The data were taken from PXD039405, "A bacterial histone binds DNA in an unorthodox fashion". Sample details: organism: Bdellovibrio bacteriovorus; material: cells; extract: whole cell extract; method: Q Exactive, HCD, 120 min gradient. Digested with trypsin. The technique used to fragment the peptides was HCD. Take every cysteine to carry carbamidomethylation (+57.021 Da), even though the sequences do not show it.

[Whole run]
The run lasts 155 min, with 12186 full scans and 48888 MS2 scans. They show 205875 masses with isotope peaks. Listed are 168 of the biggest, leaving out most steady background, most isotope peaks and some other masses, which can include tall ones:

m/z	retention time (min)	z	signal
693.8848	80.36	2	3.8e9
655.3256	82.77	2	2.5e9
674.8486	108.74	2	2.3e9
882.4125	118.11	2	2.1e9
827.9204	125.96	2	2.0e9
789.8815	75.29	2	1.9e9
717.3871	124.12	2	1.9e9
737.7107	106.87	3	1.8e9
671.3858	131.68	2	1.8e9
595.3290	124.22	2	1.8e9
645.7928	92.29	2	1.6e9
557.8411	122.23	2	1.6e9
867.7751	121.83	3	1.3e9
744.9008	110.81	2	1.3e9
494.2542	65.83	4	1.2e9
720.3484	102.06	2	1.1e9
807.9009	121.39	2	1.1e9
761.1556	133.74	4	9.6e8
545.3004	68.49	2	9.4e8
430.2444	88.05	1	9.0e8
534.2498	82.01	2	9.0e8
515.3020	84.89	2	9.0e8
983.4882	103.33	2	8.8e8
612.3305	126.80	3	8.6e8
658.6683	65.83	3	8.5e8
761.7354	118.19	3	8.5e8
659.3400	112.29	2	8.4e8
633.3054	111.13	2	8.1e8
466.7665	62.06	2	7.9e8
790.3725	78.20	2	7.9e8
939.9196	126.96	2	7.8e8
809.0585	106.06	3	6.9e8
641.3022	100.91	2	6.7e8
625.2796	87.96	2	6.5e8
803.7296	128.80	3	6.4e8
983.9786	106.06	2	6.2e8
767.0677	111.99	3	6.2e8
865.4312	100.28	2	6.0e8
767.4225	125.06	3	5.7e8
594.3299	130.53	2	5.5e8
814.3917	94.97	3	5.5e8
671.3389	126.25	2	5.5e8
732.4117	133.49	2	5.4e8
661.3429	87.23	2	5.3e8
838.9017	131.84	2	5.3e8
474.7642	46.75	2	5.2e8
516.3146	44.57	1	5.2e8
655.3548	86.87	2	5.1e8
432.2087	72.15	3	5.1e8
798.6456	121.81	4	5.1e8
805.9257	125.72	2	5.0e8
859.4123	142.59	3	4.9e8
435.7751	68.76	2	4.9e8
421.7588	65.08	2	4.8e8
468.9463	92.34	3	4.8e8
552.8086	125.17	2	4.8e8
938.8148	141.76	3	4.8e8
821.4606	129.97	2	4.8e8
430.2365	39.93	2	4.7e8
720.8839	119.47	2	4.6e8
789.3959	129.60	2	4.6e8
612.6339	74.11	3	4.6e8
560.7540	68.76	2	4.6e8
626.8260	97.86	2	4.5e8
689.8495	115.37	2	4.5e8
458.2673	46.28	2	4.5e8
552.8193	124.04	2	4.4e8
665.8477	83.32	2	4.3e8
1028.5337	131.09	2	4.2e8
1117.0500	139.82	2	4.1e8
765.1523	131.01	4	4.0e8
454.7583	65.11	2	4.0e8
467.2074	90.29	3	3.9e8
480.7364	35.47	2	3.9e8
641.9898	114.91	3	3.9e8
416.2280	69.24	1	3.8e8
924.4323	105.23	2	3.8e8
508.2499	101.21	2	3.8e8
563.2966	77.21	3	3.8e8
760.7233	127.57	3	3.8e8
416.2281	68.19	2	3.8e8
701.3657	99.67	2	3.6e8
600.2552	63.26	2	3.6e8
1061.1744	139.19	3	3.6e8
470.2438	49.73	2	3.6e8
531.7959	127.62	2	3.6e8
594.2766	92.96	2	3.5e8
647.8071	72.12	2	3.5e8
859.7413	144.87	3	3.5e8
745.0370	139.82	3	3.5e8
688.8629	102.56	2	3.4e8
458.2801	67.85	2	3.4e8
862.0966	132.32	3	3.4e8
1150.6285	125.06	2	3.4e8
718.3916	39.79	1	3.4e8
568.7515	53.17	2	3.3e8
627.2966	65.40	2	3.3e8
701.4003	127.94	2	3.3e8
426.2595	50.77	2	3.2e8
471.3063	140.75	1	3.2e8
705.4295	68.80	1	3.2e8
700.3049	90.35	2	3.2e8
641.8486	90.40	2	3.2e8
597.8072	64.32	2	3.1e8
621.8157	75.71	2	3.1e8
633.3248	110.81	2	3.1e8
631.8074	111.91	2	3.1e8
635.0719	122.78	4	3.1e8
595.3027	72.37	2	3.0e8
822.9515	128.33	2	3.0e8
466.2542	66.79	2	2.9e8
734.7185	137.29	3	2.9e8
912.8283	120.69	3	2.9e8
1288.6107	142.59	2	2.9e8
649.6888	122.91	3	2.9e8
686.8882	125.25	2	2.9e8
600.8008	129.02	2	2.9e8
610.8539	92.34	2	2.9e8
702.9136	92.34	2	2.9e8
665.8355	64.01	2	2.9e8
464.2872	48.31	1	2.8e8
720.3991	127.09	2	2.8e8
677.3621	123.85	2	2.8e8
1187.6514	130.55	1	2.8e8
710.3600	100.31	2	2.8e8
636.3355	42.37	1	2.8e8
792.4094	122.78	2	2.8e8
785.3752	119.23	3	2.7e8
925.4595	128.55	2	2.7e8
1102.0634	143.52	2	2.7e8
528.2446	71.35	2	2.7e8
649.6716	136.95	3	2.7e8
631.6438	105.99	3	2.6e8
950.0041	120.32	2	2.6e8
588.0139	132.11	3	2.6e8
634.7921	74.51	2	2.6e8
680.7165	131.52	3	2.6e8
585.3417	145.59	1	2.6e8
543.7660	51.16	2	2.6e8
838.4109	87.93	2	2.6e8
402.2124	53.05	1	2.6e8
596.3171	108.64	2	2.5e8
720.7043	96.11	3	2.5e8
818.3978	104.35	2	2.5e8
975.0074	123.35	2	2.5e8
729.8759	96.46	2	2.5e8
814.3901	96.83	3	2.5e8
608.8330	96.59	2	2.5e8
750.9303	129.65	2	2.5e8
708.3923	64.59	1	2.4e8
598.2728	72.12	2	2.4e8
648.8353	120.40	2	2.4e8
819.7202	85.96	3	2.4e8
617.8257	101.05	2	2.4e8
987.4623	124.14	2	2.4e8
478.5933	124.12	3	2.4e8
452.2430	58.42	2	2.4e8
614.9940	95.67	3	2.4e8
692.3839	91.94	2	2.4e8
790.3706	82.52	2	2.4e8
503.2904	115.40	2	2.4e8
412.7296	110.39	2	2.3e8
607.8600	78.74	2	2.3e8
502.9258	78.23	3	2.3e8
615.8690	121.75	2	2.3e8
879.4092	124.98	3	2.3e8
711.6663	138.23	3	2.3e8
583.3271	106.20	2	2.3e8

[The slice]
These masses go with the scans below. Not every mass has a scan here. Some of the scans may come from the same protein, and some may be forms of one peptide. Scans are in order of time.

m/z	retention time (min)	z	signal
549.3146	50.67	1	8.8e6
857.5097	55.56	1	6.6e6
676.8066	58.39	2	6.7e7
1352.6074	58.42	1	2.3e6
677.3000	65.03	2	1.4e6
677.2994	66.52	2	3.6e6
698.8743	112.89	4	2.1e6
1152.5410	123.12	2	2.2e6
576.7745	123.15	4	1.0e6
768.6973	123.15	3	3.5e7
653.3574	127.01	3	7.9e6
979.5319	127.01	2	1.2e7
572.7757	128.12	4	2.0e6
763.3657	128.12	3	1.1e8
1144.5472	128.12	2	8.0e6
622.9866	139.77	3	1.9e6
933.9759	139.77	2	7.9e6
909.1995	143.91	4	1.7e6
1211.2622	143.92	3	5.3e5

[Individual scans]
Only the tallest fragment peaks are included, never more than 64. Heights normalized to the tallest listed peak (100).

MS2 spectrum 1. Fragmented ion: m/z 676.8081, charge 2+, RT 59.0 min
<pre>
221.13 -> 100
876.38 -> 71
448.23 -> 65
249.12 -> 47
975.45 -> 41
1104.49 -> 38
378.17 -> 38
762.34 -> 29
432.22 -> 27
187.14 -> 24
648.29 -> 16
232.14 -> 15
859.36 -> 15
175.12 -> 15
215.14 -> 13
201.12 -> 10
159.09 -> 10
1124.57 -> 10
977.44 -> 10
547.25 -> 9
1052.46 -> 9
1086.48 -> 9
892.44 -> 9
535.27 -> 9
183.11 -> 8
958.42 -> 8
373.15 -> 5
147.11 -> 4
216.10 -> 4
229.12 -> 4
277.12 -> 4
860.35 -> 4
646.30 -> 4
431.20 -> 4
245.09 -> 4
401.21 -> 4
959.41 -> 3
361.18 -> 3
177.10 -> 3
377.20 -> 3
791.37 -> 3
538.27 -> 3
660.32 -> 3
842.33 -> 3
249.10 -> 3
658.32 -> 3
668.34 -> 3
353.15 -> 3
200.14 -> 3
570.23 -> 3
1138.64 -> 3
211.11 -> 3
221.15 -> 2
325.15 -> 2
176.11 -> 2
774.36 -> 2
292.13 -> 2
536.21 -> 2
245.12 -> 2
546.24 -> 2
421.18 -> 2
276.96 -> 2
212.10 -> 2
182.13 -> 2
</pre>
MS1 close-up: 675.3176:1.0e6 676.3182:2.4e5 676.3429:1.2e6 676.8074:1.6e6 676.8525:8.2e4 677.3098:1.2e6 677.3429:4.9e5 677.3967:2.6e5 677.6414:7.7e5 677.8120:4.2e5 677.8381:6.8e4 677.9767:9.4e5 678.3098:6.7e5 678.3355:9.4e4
Candidate sequences: {"TFEVNNTDAEGR": "99%"}
Protein: Probable cytosol aminopeptidase (pepA, Q6MH10)
Peak labels:
| m/z | ion |
|---|---|
| 221.13 | a2 |
| 876.38 | y8 |
| 249.12 | b2 |
| 975.45 | y9 |
| 1104.49 | y10 |
| 378.17 | b3 |
| 762.34 | y7 |
| 432.22 | y4 |
| 648.29 | y6 |
| 232.14 | y2 |
| 859.36 | y8-NH3 |
| 175.12 | y1 |
| 201.12 | EV-CO internal |
| 547.25 | y5 |
| 1086.48 | y10-H2O |
| 958.42 | y9-NH3 |
| 216.10 | NT internal |
| 229.12 | EV internal |
| 277.12 | FE internal |
| 361.18 | y3 |
| 211.11 | EV-H2O internal |

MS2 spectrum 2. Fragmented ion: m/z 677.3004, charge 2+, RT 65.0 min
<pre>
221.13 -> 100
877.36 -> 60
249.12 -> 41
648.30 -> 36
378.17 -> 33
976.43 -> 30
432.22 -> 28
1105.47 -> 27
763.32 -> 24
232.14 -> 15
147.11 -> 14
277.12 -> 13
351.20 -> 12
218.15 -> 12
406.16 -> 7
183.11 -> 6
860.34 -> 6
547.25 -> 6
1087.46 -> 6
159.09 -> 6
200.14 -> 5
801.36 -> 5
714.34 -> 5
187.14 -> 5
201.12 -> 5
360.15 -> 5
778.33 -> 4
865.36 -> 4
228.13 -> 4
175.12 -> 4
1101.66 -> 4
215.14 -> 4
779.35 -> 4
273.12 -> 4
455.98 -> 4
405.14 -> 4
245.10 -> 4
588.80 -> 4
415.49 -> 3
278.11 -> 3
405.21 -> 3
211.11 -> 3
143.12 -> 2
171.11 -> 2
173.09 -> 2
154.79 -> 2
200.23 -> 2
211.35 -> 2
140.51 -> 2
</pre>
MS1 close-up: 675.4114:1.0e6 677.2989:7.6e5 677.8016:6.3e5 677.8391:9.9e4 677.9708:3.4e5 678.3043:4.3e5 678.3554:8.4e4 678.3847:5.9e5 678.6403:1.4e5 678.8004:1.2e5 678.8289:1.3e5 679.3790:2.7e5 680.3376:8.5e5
Relative to scan 1, the neutral mass is about 0.98 Da heavier. Shared peaks include scan 1's b2, b3, y1, y2, y4, y5 and y6. Moved by the same mass: scan 1's y7 to 763.32, y8 to 877.36, y9 to 976.43, y10 to 1105.47.
Candidate sequences: {"TFEVNN[Deamidated]TDAEGR": "99%"}
Protein: Probable cytosol aminopeptidase (pepA, Q6MH10)
Peak labels:
| m/z | ion |
|---|---|
| 221.13 | a2 |
| 877.36 | y8 |
| 249.12 | b2 |
| 648.30 | y6 |
| 378.17 | b3 |
| 976.43 | y9 |
| 432.22 | y4 |
| 1105.47 | y10 |
| 763.32 | y7 |
| 232.14 | y2 |
| 277.12 | FE internal |
| 860.34 | y8-NH3 |
| 547.25 | y5 |
| 1087.46 | y10-H2O |
| 360.15 | b3-H2O |
| 175.12 | y1 |

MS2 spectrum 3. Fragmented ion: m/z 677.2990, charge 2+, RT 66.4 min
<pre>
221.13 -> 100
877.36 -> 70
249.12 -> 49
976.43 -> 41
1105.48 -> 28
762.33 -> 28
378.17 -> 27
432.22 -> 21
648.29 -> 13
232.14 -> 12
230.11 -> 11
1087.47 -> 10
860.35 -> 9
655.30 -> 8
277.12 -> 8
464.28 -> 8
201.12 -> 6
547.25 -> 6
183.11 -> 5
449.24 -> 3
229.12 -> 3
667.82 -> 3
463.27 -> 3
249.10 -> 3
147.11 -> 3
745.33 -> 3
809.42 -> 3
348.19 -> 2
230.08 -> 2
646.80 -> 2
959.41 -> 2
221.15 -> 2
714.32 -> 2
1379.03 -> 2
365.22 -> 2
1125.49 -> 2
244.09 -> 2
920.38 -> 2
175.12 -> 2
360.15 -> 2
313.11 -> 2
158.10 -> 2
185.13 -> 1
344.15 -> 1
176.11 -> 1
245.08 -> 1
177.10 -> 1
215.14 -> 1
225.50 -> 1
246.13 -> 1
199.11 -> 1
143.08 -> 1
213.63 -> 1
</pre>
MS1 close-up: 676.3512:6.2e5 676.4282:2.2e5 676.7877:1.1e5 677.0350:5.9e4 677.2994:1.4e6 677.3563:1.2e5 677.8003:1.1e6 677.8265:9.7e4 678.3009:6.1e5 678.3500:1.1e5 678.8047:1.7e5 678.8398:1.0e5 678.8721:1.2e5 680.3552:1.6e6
The same precursor as scan 2. A modification may sit on another residue here, which would move the fragments between the two sites. Shared peaks include scan 2's y1, y2, y4, y5, y6, y8, y9 and y10.
Candidate sequences: {"TFEVN[Deamidated]NTDAEGR": "98%"}
Protein: Probable cytosol aminopeptidase (pepA, Q6MH10)
Peak labels:
| m/z | ion |
|---|---|
| 221.13 | a2 |
| 877.36 | y8 |
| 249.12 | b2 |
| 976.43 | y9 |
| 1105.48 | y10 |
| 762.33 | y7 |
| 378.17 | b3 |
| 432.22 | y4 |
| 648.29 | y6 |
| 232.14 | y2 |
| 1087.47 | y10-H2O |
| 277.12 | FE internal |
| 201.12 | EV-CO internal |
| 547.25 | y5 |
| 229.12 | EV internal |
| 230.08 | N[Deamidated]N internal |
| 959.41 | y9-NH3 |
| 175.12 | y1 |
| 360.15 | b3-H2O |
| 344.15 | y3-NH3 |

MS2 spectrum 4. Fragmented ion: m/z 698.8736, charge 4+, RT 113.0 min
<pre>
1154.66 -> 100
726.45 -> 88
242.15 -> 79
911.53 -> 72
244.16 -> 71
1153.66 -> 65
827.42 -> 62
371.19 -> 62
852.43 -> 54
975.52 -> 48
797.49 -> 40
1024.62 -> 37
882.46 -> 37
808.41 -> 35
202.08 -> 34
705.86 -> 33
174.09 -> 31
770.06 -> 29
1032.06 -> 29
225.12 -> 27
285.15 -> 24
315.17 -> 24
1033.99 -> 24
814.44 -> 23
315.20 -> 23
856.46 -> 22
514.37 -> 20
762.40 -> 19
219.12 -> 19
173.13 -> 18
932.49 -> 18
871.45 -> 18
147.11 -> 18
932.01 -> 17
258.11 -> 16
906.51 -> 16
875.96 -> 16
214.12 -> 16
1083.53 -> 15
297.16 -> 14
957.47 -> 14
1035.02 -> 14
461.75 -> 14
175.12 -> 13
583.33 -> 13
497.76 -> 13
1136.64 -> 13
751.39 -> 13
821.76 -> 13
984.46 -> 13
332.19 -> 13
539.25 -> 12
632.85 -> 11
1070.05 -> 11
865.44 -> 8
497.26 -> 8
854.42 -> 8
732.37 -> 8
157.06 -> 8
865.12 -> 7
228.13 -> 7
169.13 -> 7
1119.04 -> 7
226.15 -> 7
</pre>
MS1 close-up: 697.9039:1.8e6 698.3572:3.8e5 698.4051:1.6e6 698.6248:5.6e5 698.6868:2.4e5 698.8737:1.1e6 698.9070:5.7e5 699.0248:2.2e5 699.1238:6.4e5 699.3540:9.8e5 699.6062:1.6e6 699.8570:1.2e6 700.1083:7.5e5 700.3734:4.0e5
Candidate sequences: {"VNAVGLVASTENLINGSATKPGDVHTAR isolated at M+1": "90%"}
Protein: Probable cytosol aminopeptidase (pepA, Q6MH10)
Peak labels:
| m/z | ion |
|---|---|
| 852.43 | y8 |
| 705.86 | y14^2 |
| 285.15 | b3 |
| 762.40 | y15^2 |
| 875.96 | y17^2 |
| 214.12 | b2 |
| 175.12 | y1 |
| 583.33 | y5 |
| 1070.05 | y21^2 |

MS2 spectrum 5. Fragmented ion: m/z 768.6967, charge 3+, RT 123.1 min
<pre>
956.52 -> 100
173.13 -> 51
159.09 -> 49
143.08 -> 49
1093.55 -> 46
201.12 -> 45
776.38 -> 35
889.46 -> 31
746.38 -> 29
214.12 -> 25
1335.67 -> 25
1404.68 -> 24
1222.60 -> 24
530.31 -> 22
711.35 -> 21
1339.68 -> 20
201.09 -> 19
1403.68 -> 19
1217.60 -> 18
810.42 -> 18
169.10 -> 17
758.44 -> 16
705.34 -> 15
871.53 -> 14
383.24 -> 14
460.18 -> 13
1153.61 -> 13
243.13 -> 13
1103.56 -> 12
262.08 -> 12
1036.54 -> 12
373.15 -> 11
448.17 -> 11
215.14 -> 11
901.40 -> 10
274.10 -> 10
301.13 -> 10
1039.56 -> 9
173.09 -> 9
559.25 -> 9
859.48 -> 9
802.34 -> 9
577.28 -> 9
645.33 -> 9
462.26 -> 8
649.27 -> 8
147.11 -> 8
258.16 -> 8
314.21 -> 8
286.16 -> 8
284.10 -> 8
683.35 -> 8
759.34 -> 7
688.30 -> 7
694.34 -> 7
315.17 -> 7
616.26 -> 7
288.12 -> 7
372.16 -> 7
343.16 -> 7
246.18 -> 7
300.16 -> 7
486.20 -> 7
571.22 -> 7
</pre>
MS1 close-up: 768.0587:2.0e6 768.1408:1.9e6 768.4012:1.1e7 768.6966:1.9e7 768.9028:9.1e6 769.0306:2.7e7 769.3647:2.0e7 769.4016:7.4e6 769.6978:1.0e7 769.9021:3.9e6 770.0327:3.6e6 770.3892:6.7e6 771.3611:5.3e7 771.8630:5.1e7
Candidate sequences: {"AAAESGEWVWNM[Oxidation]PLTDFHVK": "99%"}
Protein: Probable cytosol aminopeptidase (pepA, Q6MH10)
Peak labels:
| m/z | ion |
|---|---|
| 956.52 | y8 |
| 159.09 | imm. W |
| 143.08 | b2 |
| 746.38 | y6 |
| 214.12 | b3 |
| 1404.68 | y11 isotope |
| 530.31 | y4 |
| 711.35 | PLTDFH internal |
| 1339.68 | y11-CH4SO |
| 1403.68 | y11 |
| 1217.60 | y10 |
| 383.24 | y3 |
| 460.18 | SGEW internal |
| 1103.56 | y9 |
| 373.15 | GEW internal |
| 448.17 | WNM[Oxidation] internal |
| 901.40 | b9 |
| 274.10 | ESG internal |
| 1039.56 | y9-CH4SO |
| 802.34 | b8 |
| 645.33 | y5 |
| 147.11 | y1 |
| 315.17 | a4 |
| 616.26 | b7 |
| 288.12 | AES internal |
| 343.16 | b4 |
| 246.18 | y2 |

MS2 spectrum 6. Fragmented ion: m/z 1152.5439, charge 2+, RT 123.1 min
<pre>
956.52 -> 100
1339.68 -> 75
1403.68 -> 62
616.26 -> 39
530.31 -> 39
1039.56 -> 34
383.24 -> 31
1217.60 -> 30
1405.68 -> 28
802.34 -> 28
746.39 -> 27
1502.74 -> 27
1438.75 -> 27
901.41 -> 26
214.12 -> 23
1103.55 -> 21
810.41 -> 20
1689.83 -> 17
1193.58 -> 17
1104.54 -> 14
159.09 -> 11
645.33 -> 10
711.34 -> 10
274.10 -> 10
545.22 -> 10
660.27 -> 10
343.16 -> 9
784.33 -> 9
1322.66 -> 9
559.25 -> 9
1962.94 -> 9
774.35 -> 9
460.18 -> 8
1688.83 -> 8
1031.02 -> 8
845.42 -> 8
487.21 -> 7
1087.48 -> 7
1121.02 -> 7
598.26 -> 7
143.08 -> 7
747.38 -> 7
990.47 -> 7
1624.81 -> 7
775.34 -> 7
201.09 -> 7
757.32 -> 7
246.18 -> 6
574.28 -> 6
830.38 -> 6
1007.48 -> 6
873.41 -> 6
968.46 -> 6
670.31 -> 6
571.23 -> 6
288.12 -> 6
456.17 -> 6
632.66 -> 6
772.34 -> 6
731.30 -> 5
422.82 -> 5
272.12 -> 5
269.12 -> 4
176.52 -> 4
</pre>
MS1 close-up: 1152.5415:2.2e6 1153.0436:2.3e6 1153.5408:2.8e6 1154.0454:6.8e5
Same neutral mass as scan 5, at another charge and at about the same time. Shared peaks include that scan's y3, y4, y5, y6, y8, y9, y10 and y11.
Candidate sequences: {"AAAESGEWVWNM[Oxidation]PLTDFHVK": "99%"}
Protein: Probable cytosol aminopeptidase (pepA, Q6MH10)
Peak labels:
| m/z | ion |
|---|---|
| 956.52 | y8 |
| 1339.68 | y11-CH4SO |
| 1403.68 | y11 |
| 616.26 | b7 |
| 530.31 | y4 |
| 1039.56 | y9-CH4SO |
| 383.24 | y3 |
| 1217.60 | y10 |
| 802.34 | b8 |
| 746.39 | y6 |
| 1502.74 | y12 |
| 1438.75 | y12-CH4SO |
| 901.41 | b9 |
| 214.12 | b3 |
| 1103.55 | y9 |
| 159.09 | imm. W |
| 645.33 | y5 |
| 711.34 | PLTDFH internal |
| 274.10 | ESG internal |
| 343.16 | b4 |
| 784.33 | b8-H2O |
| 460.18 | SGEW internal |
| 1688.83 | y13 |
| 487.21 | b6 |
| 1087.48 | b10 |
| 143.08 | b2 |
| 201.09 | AE internal |
| 246.18 | y2 |
| 574.28 | PLTDF internal |
| 873.41 | a9 |
| 288.12 | AES internal |
| 272.12 | AAE internal |

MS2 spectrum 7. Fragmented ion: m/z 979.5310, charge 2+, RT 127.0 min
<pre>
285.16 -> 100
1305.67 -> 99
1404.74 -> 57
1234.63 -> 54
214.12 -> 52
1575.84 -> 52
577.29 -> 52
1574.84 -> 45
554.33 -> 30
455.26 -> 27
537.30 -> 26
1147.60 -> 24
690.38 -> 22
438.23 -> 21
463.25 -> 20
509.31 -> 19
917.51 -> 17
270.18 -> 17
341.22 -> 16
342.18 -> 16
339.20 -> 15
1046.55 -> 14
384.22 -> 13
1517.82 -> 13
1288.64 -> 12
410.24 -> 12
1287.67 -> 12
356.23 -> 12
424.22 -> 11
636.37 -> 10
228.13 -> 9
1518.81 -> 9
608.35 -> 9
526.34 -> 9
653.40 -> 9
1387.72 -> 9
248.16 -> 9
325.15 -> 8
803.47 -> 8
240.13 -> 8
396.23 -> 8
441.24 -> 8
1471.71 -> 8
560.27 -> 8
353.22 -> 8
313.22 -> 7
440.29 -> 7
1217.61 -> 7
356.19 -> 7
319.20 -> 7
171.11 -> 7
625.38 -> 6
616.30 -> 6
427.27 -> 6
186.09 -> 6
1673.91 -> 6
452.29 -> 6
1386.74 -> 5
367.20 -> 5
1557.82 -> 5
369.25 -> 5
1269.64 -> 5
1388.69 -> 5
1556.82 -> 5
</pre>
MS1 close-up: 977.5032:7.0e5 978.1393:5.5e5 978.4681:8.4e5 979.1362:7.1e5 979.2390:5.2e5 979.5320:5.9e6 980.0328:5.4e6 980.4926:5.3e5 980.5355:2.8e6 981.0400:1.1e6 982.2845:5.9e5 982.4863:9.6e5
Candidate sequences: {"VNAVGLVASTENLINGSATK": "98%"}
Protein: Probable cytosol aminopeptidase (pepA, Q6MH10)
Peak labels:
| m/z | ion |
|---|---|
| 285.16 | b3 |
| 1305.67 | y13 |
| 1404.74 | y14 |
| 1234.63 | y12 |
| 214.12 | b2 |
| 1575.84 | y16 isotope |
| 577.29 | y6 |
| 1574.84 | y16 |
| 554.33 | b6 |
| 455.26 | NLIN internal |
| 537.30 | b6-NH3 |
| 1147.60 | y11 |
| 690.38 | y7 |
| 463.25 | y5 |
| 917.51 | y9 |
| 270.18 | VGL internal |
| 341.22 | NLI internal |
| 342.18 | NAVG internal |
| 1046.55 | y10 |
| 384.22 | b4 |
| 1517.82 | y15 |
| 1288.64 | y13-NH3 |
| 356.23 | a4 |
| 424.22 | b5-NH3 |
| 636.37 | b7-NH3 |
| 228.13 | NL internal |
| 653.40 | b7 |
| 1387.72 | y14-NH3 |
| 248.16 | y2 |
| 803.47 | y8 |
| 441.24 | b5 |
| 560.27 | y6-NH3 |
| 1217.61 | y12-NH3 |
| 319.20 | y3 |
| 171.11 | AV internal |
| 186.09 | NA internal |
| 1673.91 | y17 |
| 1386.74 | y14-H2O |
| 367.20 | b4-NH3 |
| 1557.82 | y16-NH3 |
| 369.25 | VGLV internal |
| 1556.82 | y16-H2O |

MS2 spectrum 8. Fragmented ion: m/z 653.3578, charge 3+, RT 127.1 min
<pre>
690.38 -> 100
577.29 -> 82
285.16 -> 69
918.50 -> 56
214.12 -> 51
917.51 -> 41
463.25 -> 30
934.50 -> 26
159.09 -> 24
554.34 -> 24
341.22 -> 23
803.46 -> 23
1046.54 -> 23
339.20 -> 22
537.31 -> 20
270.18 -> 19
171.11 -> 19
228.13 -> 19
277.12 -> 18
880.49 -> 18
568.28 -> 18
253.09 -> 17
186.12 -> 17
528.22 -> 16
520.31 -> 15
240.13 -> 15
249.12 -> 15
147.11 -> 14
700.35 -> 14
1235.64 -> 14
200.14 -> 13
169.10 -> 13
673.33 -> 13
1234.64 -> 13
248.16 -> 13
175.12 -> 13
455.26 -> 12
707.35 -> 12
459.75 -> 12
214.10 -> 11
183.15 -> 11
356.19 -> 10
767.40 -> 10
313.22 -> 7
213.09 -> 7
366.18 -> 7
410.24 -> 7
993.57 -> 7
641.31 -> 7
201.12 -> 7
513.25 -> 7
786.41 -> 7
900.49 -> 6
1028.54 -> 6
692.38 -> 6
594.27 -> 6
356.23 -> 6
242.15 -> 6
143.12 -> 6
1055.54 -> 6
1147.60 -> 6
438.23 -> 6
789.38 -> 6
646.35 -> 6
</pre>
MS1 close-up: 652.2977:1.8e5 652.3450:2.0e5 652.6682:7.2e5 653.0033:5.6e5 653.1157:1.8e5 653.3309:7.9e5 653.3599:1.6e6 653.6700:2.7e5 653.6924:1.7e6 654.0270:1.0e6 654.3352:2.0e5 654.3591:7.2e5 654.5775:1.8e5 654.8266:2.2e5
The same neutral mass as scan 7, in a different charge state and at about the same time. Shared peaks include that scan's y5, y6, y7, y8, y9, y10, y11 and y12.
Candidate sequences: {"VNAVGLVASTENLINGSATK": "99%"}
Protein: Probable cytosol aminopeptidase (pepA, Q6MH10)
Peak labels:
| m/z | ion |
|---|---|
| 690.38 | y7 |
| 577.29 | y6 |
| 285.16 | b3 |
| 214.12 | b2 |
| 917.51 | y9 |
| 463.25 | y5 |
| 554.34 | b6 |
| 341.22 | NLI internal |
| 803.46 | y8 |
| 1046.54 | y10 |
| 537.31 | b6-NH3 |
| 270.18 | VGL internal |
| 171.11 | AV internal |
| 228.13 | NL internal |
| 186.12 | a2 |
| 147.11 | y1 |
| 1235.64 | y12 isotope |
| 200.14 | NL-CO internal |
| 1234.64 | y12 |
| 248.16 | y2 |
| 455.26 | NLIN internal |
| 900.49 | y9-NH3 |
| 1028.54 | y10-H2O |
| 143.12 | AV-CO internal |
| 1147.60 | y11 |

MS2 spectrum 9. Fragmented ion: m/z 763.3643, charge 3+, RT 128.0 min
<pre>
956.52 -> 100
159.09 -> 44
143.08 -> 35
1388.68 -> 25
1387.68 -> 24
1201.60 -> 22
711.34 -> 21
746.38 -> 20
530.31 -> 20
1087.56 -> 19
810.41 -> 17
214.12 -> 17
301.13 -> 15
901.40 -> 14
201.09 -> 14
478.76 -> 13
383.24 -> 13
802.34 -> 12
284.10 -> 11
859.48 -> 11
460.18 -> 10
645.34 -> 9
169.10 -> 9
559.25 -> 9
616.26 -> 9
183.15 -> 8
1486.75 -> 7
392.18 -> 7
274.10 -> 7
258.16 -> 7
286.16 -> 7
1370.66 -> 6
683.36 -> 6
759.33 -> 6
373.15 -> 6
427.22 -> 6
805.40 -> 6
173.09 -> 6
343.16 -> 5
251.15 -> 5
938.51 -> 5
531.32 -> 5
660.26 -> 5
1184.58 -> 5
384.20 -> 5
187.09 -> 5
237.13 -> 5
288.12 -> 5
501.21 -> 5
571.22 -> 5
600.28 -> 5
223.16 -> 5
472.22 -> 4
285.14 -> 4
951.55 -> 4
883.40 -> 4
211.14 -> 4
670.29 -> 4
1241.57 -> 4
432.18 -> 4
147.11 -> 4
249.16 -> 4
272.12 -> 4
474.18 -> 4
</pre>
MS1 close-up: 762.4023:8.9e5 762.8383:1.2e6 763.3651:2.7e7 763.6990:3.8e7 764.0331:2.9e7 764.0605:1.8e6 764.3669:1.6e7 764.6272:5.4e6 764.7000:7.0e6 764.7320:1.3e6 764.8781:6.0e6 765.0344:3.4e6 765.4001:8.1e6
Compared with scan 5, the neutral mass is about 16.00 Da lighter. The peaks in common include scan 5's b8, b9, y1, y3, y4, y5, y6 and y8. Shifted by that mass: that scan's y9 to 1087.56, y10 to 1201.60, y11 to 1387.68.
Candidate sequences: {"AAAESGEWVWNMPLTDFHVK": "99%"}
Protein: Probable cytosol aminopeptidase (pepA, Q6MH10)
Peak labels:
| m/z | ion |
|---|---|
| 956.52 | y8 |
| 159.09 | imm. W |
| 143.08 | b2 |
| 1388.68 | y11 isotope |
| 1387.68 | y11 |
| 1201.60 | y10 |
| 711.34 | PLTDFH internal |
| 746.38 | y6 |
| 530.31 | y4 |
| 1087.56 | y9 |
| 214.12 | b3 |
| 301.13 | WN internal |
| 901.40 | b9 |
| 201.09 | AE internal |
| 478.76 | y8^2 |
| 383.24 | y3 |
| 802.34 | b8 |
| 460.18 | SGEW internal |
| 645.34 | y5 |
| 616.26 | b7 |
| 183.15 | PL-CO internal |
| 1486.75 | y12 |
| 274.10 | ESG internal |
| 258.16 | WV-CO internal |
| 286.16 | WV internal |
| 1370.66 | y11-NH3 |
| 373.15 | GEW internal |
| 427.22 | PLTD internal |
| 173.09 | AE-CO internal |
| 343.16 | b4 |
| 938.51 | y8-H2O |
| 1184.58 | y10-NH3 |
| 384.20 | FHV internal |
| 237.13 | HV internal |
| 288.12 | AES internal |
| 501.21 | TDFH internal |
| 472.22 | GEWV internal |
| 285.14 | FH internal |
| 883.40 | b9-H2O |
| 211.14 | PL internal |
| 147.11 | y1 |
| 272.12 | AAE internal |

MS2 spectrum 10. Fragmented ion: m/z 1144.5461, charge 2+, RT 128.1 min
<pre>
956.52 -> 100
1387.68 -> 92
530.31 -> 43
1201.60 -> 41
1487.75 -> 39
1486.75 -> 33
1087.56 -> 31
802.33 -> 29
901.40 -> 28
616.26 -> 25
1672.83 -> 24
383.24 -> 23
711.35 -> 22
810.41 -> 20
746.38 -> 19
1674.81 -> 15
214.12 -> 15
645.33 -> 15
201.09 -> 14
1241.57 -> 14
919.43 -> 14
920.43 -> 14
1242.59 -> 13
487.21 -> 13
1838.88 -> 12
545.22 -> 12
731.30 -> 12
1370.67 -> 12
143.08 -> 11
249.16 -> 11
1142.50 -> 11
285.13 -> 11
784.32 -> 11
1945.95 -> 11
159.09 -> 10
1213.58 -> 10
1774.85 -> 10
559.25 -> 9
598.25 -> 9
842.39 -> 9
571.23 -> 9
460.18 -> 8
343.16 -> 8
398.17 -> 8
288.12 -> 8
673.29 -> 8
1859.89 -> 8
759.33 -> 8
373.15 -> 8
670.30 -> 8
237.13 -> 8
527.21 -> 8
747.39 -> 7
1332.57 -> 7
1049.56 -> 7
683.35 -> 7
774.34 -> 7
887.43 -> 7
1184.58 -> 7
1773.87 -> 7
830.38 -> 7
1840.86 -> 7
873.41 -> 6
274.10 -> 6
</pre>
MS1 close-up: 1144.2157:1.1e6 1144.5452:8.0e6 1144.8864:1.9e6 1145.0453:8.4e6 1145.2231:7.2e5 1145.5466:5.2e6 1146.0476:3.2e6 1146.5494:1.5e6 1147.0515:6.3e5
Same neutral mass as scan 9, at another charge and at about the same time. The peaks in common include scan 9's y4, y5, y6, y8, y9, y10, y11 and y12.
Candidate sequences: {"AAAESGEWVWNMPLTDFHVK": "99%"}
Protein: Probable cytosol aminopeptidase (pepA, Q6MH10)
Peak labels:
| m/z | ion |
|---|---|
| 956.52 | y8 |
| 1387.68 | y11 |
| 530.31 | y4 |
| 1201.60 | y10 |
| 1487.75 | y12 isotope |
| 1486.75 | y12 |
| 1087.56 | y9 |
| 802.33 | b8 |
| 901.40 | b9 |
| 616.26 | b7 |
| 1672.83 | y13 |
| 383.24 | y3 |
| 711.35 | PLTDFH internal |
| 746.38 | y6 |
| 214.12 | b3 |
| 645.33 | y5 |
| 201.09 | AE internal |
| 487.21 | b6 |
| 143.08 | b2 |
| 285.13 | FH internal |
| 784.32 | b8-H2O |
| 159.09 | imm. W |
| 598.25 | b7-H2O |
| 460.18 | SGEW internal |
| 343.16 | b4 |
| 288.12 | AES internal |
| 373.15 | GEW internal |
| 237.13 | HV internal |
| 1332.57 | b12 |
| 774.34 | a8 |
| 1184.58 | y10-NH3 |
| 873.41 | a9 |
| 274.10 | ESG internal |

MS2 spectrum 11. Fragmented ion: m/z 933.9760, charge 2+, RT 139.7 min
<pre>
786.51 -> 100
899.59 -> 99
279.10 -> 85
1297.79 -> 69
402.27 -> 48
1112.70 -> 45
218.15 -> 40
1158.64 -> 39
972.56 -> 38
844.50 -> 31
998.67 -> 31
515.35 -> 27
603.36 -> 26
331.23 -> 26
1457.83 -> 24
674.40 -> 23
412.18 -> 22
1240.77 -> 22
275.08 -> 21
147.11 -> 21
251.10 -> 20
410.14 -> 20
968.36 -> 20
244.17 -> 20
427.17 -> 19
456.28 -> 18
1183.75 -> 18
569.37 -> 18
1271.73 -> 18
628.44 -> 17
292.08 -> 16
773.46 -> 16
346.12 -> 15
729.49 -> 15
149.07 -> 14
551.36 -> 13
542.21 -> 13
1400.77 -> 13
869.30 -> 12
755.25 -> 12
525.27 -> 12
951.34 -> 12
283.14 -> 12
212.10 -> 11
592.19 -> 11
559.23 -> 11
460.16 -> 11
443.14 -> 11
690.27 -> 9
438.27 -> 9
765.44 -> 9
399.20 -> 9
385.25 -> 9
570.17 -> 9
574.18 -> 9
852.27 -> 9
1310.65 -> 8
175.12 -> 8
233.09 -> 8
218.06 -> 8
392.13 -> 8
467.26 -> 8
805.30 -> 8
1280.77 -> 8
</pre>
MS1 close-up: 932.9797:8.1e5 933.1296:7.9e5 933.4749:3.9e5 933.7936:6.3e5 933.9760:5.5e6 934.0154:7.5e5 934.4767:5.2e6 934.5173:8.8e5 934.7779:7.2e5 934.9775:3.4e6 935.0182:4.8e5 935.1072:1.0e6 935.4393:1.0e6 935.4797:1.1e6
Candidate sequences: {"YDMCGGANVIGTLLAIAK": "99%"}
Protein: Probable cytosol aminopeptidase (pepA, Q6MH10)
Peak labels:
| m/z | ion |
|---|---|
| 786.51 | y8 |
| 899.59 | y9 |
| 279.10 | b2 |
| 1297.79 | y14 |
| 402.27 | y4 |
| 1112.70 | y11 |
| 218.15 | y2 |
| 998.67 | y10 |
| 515.35 | y5 |
| 331.23 | y3 |
| 1457.83 | y15 |
| 1240.77 | y13 |
| 275.08 | CGG internal |
| 147.11 | y1 |
| 251.10 | a2 |
| 410.14 | b3 |
| 968.36 | b9 |
| 1183.75 | y12 |
| 628.44 | y6 |
| 292.08 | MC internal |
| 346.12 | CGGA internal |
| 729.49 | y7 |
| 869.30 | b8 |
| 755.25 | b7 |
| 951.34 | b9-NH3 |
| 385.25 | y4-NH3 |
| 570.17 | b4 |
| 852.27 | b8-NH3 |
| 218.06 | CG internal |
| 392.13 | b3-H2O |
| 1280.77 | y14-NH3 |
Looks chimeric with: ALPNAELWQAVAPFLAR (2+, m/z 934.02): y1 175.12, b5 467.26, y5 603.36, y6 674.40, y8 844.50, y9 972.56, y10 1158.64, y11 1271.73, y12 1400.77

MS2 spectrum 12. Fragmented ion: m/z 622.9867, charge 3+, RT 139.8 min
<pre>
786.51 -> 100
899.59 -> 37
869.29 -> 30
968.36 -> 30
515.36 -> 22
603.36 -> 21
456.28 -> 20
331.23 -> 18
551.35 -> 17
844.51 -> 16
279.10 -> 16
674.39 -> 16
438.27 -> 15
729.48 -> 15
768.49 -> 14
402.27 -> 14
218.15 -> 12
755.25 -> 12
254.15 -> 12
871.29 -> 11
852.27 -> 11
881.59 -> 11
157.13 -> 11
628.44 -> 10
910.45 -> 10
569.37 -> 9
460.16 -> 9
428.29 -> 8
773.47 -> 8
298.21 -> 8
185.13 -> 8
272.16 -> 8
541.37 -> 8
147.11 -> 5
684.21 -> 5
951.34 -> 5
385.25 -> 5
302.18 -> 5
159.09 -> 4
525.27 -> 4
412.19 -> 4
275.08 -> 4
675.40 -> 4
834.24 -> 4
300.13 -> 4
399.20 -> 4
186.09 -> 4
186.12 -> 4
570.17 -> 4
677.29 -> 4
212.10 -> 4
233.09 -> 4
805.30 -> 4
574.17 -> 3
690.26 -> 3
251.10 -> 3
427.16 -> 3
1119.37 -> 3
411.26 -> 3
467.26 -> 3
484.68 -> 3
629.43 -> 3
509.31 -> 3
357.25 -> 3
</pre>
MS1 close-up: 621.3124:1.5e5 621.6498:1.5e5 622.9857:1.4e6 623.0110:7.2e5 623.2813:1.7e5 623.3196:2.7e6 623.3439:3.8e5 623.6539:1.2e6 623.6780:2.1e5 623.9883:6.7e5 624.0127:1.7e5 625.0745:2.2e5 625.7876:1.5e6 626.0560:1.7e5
Same neutral mass as scan 11, at another charge and at about the same time. The peaks in common include scan 11's y2, y3, y4, y5, y6, y7, y8 and y9.
Candidate sequences: {"YDMCGGANVIGTLLAIAK": "99%"}
Protein: Probable cytosol aminopeptidase (pepA, Q6MH10)
Peak labels:
| m/z | ion |
|---|---|
| 786.51 | y8 |
| 899.59 | y9 |
| 869.29 | b8 |
| 968.36 | b9 |
| 515.36 | y5 |
| 331.23 | y3 |
| 279.10 | b2 |
| 729.48 | y7 |
| 768.49 | y8-H2O |
| 402.27 | y4 |
| 218.15 | y2 |
| 755.25 | b7 |
| 254.15 | IGT-H2O internal |
| 852.27 | b8-NH3 |
| 881.59 | y9-H2O |
| 628.44 | y6 |
| 298.21 | LLA internal |
| 272.16 | IGT internal |
| 147.11 | y1 |
| 684.21 | b6 |
| 951.34 | b9-NH3 |
| 385.25 | y4-NH3 |
| 275.08 | CGG internal |
| 300.13 | GGAN internal |
| 186.09 | AN internal |
| 570.17 | b4 |
| 251.10 | a2 |
Looks chimeric with: ALPNAELWQAVAPFLAR (3+, m/z 623.01): b2 185.13, b5 467.26, y5 603.36, y7 773.47, y8 844.51

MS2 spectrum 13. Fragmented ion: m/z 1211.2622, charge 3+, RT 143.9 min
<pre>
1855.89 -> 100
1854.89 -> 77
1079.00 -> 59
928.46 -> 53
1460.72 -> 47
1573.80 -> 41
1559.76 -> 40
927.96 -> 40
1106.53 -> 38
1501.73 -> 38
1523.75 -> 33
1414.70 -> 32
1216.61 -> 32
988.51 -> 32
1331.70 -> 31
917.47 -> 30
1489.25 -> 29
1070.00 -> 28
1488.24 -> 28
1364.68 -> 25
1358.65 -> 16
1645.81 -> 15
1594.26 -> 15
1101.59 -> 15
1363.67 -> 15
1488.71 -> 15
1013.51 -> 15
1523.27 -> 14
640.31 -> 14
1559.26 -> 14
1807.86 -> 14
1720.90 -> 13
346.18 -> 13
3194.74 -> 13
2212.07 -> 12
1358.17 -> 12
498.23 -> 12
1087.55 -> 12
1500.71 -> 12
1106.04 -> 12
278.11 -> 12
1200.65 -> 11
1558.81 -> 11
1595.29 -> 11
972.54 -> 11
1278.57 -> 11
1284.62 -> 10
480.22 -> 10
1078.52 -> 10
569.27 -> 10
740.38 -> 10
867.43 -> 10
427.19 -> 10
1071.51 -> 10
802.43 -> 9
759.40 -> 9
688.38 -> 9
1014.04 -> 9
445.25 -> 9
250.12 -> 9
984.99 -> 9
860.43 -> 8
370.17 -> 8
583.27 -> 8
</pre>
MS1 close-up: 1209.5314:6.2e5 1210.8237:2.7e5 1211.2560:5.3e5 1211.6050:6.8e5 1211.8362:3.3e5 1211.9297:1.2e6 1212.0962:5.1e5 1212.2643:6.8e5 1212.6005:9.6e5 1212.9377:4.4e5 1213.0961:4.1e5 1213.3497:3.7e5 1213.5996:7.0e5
Candidate sequences: {"GAGSATAAAFLEQFVGEGIPWAHFDIAGTGWAVGNR": "90%"}
Protein: Probable cytosol aminopeptidase (pepA, Q6MH10)
Peak labels:
| m/z | ion |
|---|---|
| 1855.89 | y17 isotope |
| 1854.89 | y17 |
| 928.46 | y17^2 isotope |
| 1460.72 | b16-H2O |
| 927.96 | y17^2 |
| 1216.61 | y12 |
| 988.51 | y10 |
| 917.47 | y9 |
| 1364.68 | y13 isotope |
| 1594.26 | b32^2 |
| 1101.59 | y11 |
| 1363.67 | y13 |
| 1523.27 | y28^2 |
| 640.31 | b9-H2O |
| 346.18 | y3 |
| 1358.17 | b27^2 |
| 498.23 | b7-H2O |
| 1500.71 | y14 |
| 1106.04 | y21^2 |
| 1284.62 | y24-NH3^2 |
| 569.27 | b8-H2O |
| 427.19 | b6-H2O |
| 759.40 | y7 |
| 445.25 | y4 |
| 860.43 | y8 |

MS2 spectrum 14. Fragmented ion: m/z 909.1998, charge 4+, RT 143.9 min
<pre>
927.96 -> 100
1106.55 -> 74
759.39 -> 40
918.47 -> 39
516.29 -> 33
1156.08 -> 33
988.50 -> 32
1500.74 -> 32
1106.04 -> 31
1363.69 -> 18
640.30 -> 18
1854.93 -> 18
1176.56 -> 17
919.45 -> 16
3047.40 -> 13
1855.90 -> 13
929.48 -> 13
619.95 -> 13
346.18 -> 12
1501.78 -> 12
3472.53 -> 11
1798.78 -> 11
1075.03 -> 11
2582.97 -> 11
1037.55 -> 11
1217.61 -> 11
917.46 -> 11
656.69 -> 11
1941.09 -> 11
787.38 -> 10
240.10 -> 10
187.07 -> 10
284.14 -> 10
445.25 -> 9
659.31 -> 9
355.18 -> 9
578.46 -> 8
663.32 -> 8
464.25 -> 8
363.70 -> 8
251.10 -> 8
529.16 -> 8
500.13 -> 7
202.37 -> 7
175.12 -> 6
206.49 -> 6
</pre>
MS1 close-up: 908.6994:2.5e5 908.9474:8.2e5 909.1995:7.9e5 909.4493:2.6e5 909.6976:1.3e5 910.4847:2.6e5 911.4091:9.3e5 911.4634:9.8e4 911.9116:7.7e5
Candidate sequences: {"GAGSATAAAFLEQFVGEGIPWAHFDIAGTGWAVGNR isolated at M+2": "85%"}
Protein: Probable cytosol aminopeptidase (pepA, Q6MH10)
Peak labels:
| m/z | ion |
|---|---|
| 927.96 | y17^2 |
| 1106.55 | y21^2 isotope |
| 759.39 | y7 |
| 918.47 | b11 |
| 516.29 | y5 |
| 988.50 | y10 |
| 1500.74 | y14 |
| 1106.04 | y21^2 |
| 1363.69 | y13 |
| 640.30 | b9-H2O |
| 1854.93 | y17 |
| 919.45 | y17-NH3^2 |
| 346.18 | y3 |
| 917.46 | y9 |
| 787.38 | b10-H2O |
| 187.07 | GE internal |
| 284.14 | PW internal |
| 445.25 | y4 |
| 355.18 | PWA internal |
| 175.12 | y1 |

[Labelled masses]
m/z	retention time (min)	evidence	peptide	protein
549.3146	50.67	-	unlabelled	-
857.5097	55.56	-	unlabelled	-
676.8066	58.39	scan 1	TFEVNNTDAEGR	pepA
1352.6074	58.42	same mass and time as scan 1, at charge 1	TFEVNNTDAEGR	pepA
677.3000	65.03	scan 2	TFEVNN[Deamidated]TDAEGR	pepA
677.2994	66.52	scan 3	TFEVN[Deamidated]NTDAEGR	pepA
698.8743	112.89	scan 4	VNAVGLVASTENLINGSATKPGDVHTAR isolated at M+1	pepA
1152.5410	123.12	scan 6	AAAESGEWVWNM[Oxidation]PLTDFHVK	pepA
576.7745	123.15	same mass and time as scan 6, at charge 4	AAAESGEWVWNM[Oxidation]PLTDFHVK	pepA
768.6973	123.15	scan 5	AAAESGEWVWNM[Oxidation]PLTDFHVK	pepA
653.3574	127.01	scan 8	VNAVGLVASTENLINGSATK	pepA
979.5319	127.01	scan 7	VNAVGLVASTENLINGSATK	pepA
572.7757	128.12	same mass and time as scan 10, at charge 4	AAAESGEWVWNMPLTDFHVK	pepA
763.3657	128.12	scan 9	AAAESGEWVWNMPLTDFHVK	pepA
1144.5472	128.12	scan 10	AAAESGEWVWNMPLTDFHVK	pepA
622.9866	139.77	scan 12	YDMCGGANVIGTLLAIAK	pepA
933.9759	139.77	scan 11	YDMCGGANVIGTLLAIAK	pepA
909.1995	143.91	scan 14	GAGSATAAAFLEQFVGEGIPWAHFDIAGTGWAVGNR isolated at M+2	pepA
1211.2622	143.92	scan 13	GAGSATAAAFLEQFVGEGIPWAHFDIAGTGWAVGNR	pepA

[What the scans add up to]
- Scans 1, 2, 3, 4, 5, 6, 7, 8, 9, 10, 11, 12, 13 and 14: 6 peptides of Probable cytosol aminopeptidase (pepA, Q6MH10). These scans cover residues 287-304, 309-336, 340-351, 404-423 and 440-475 of its 500 residues.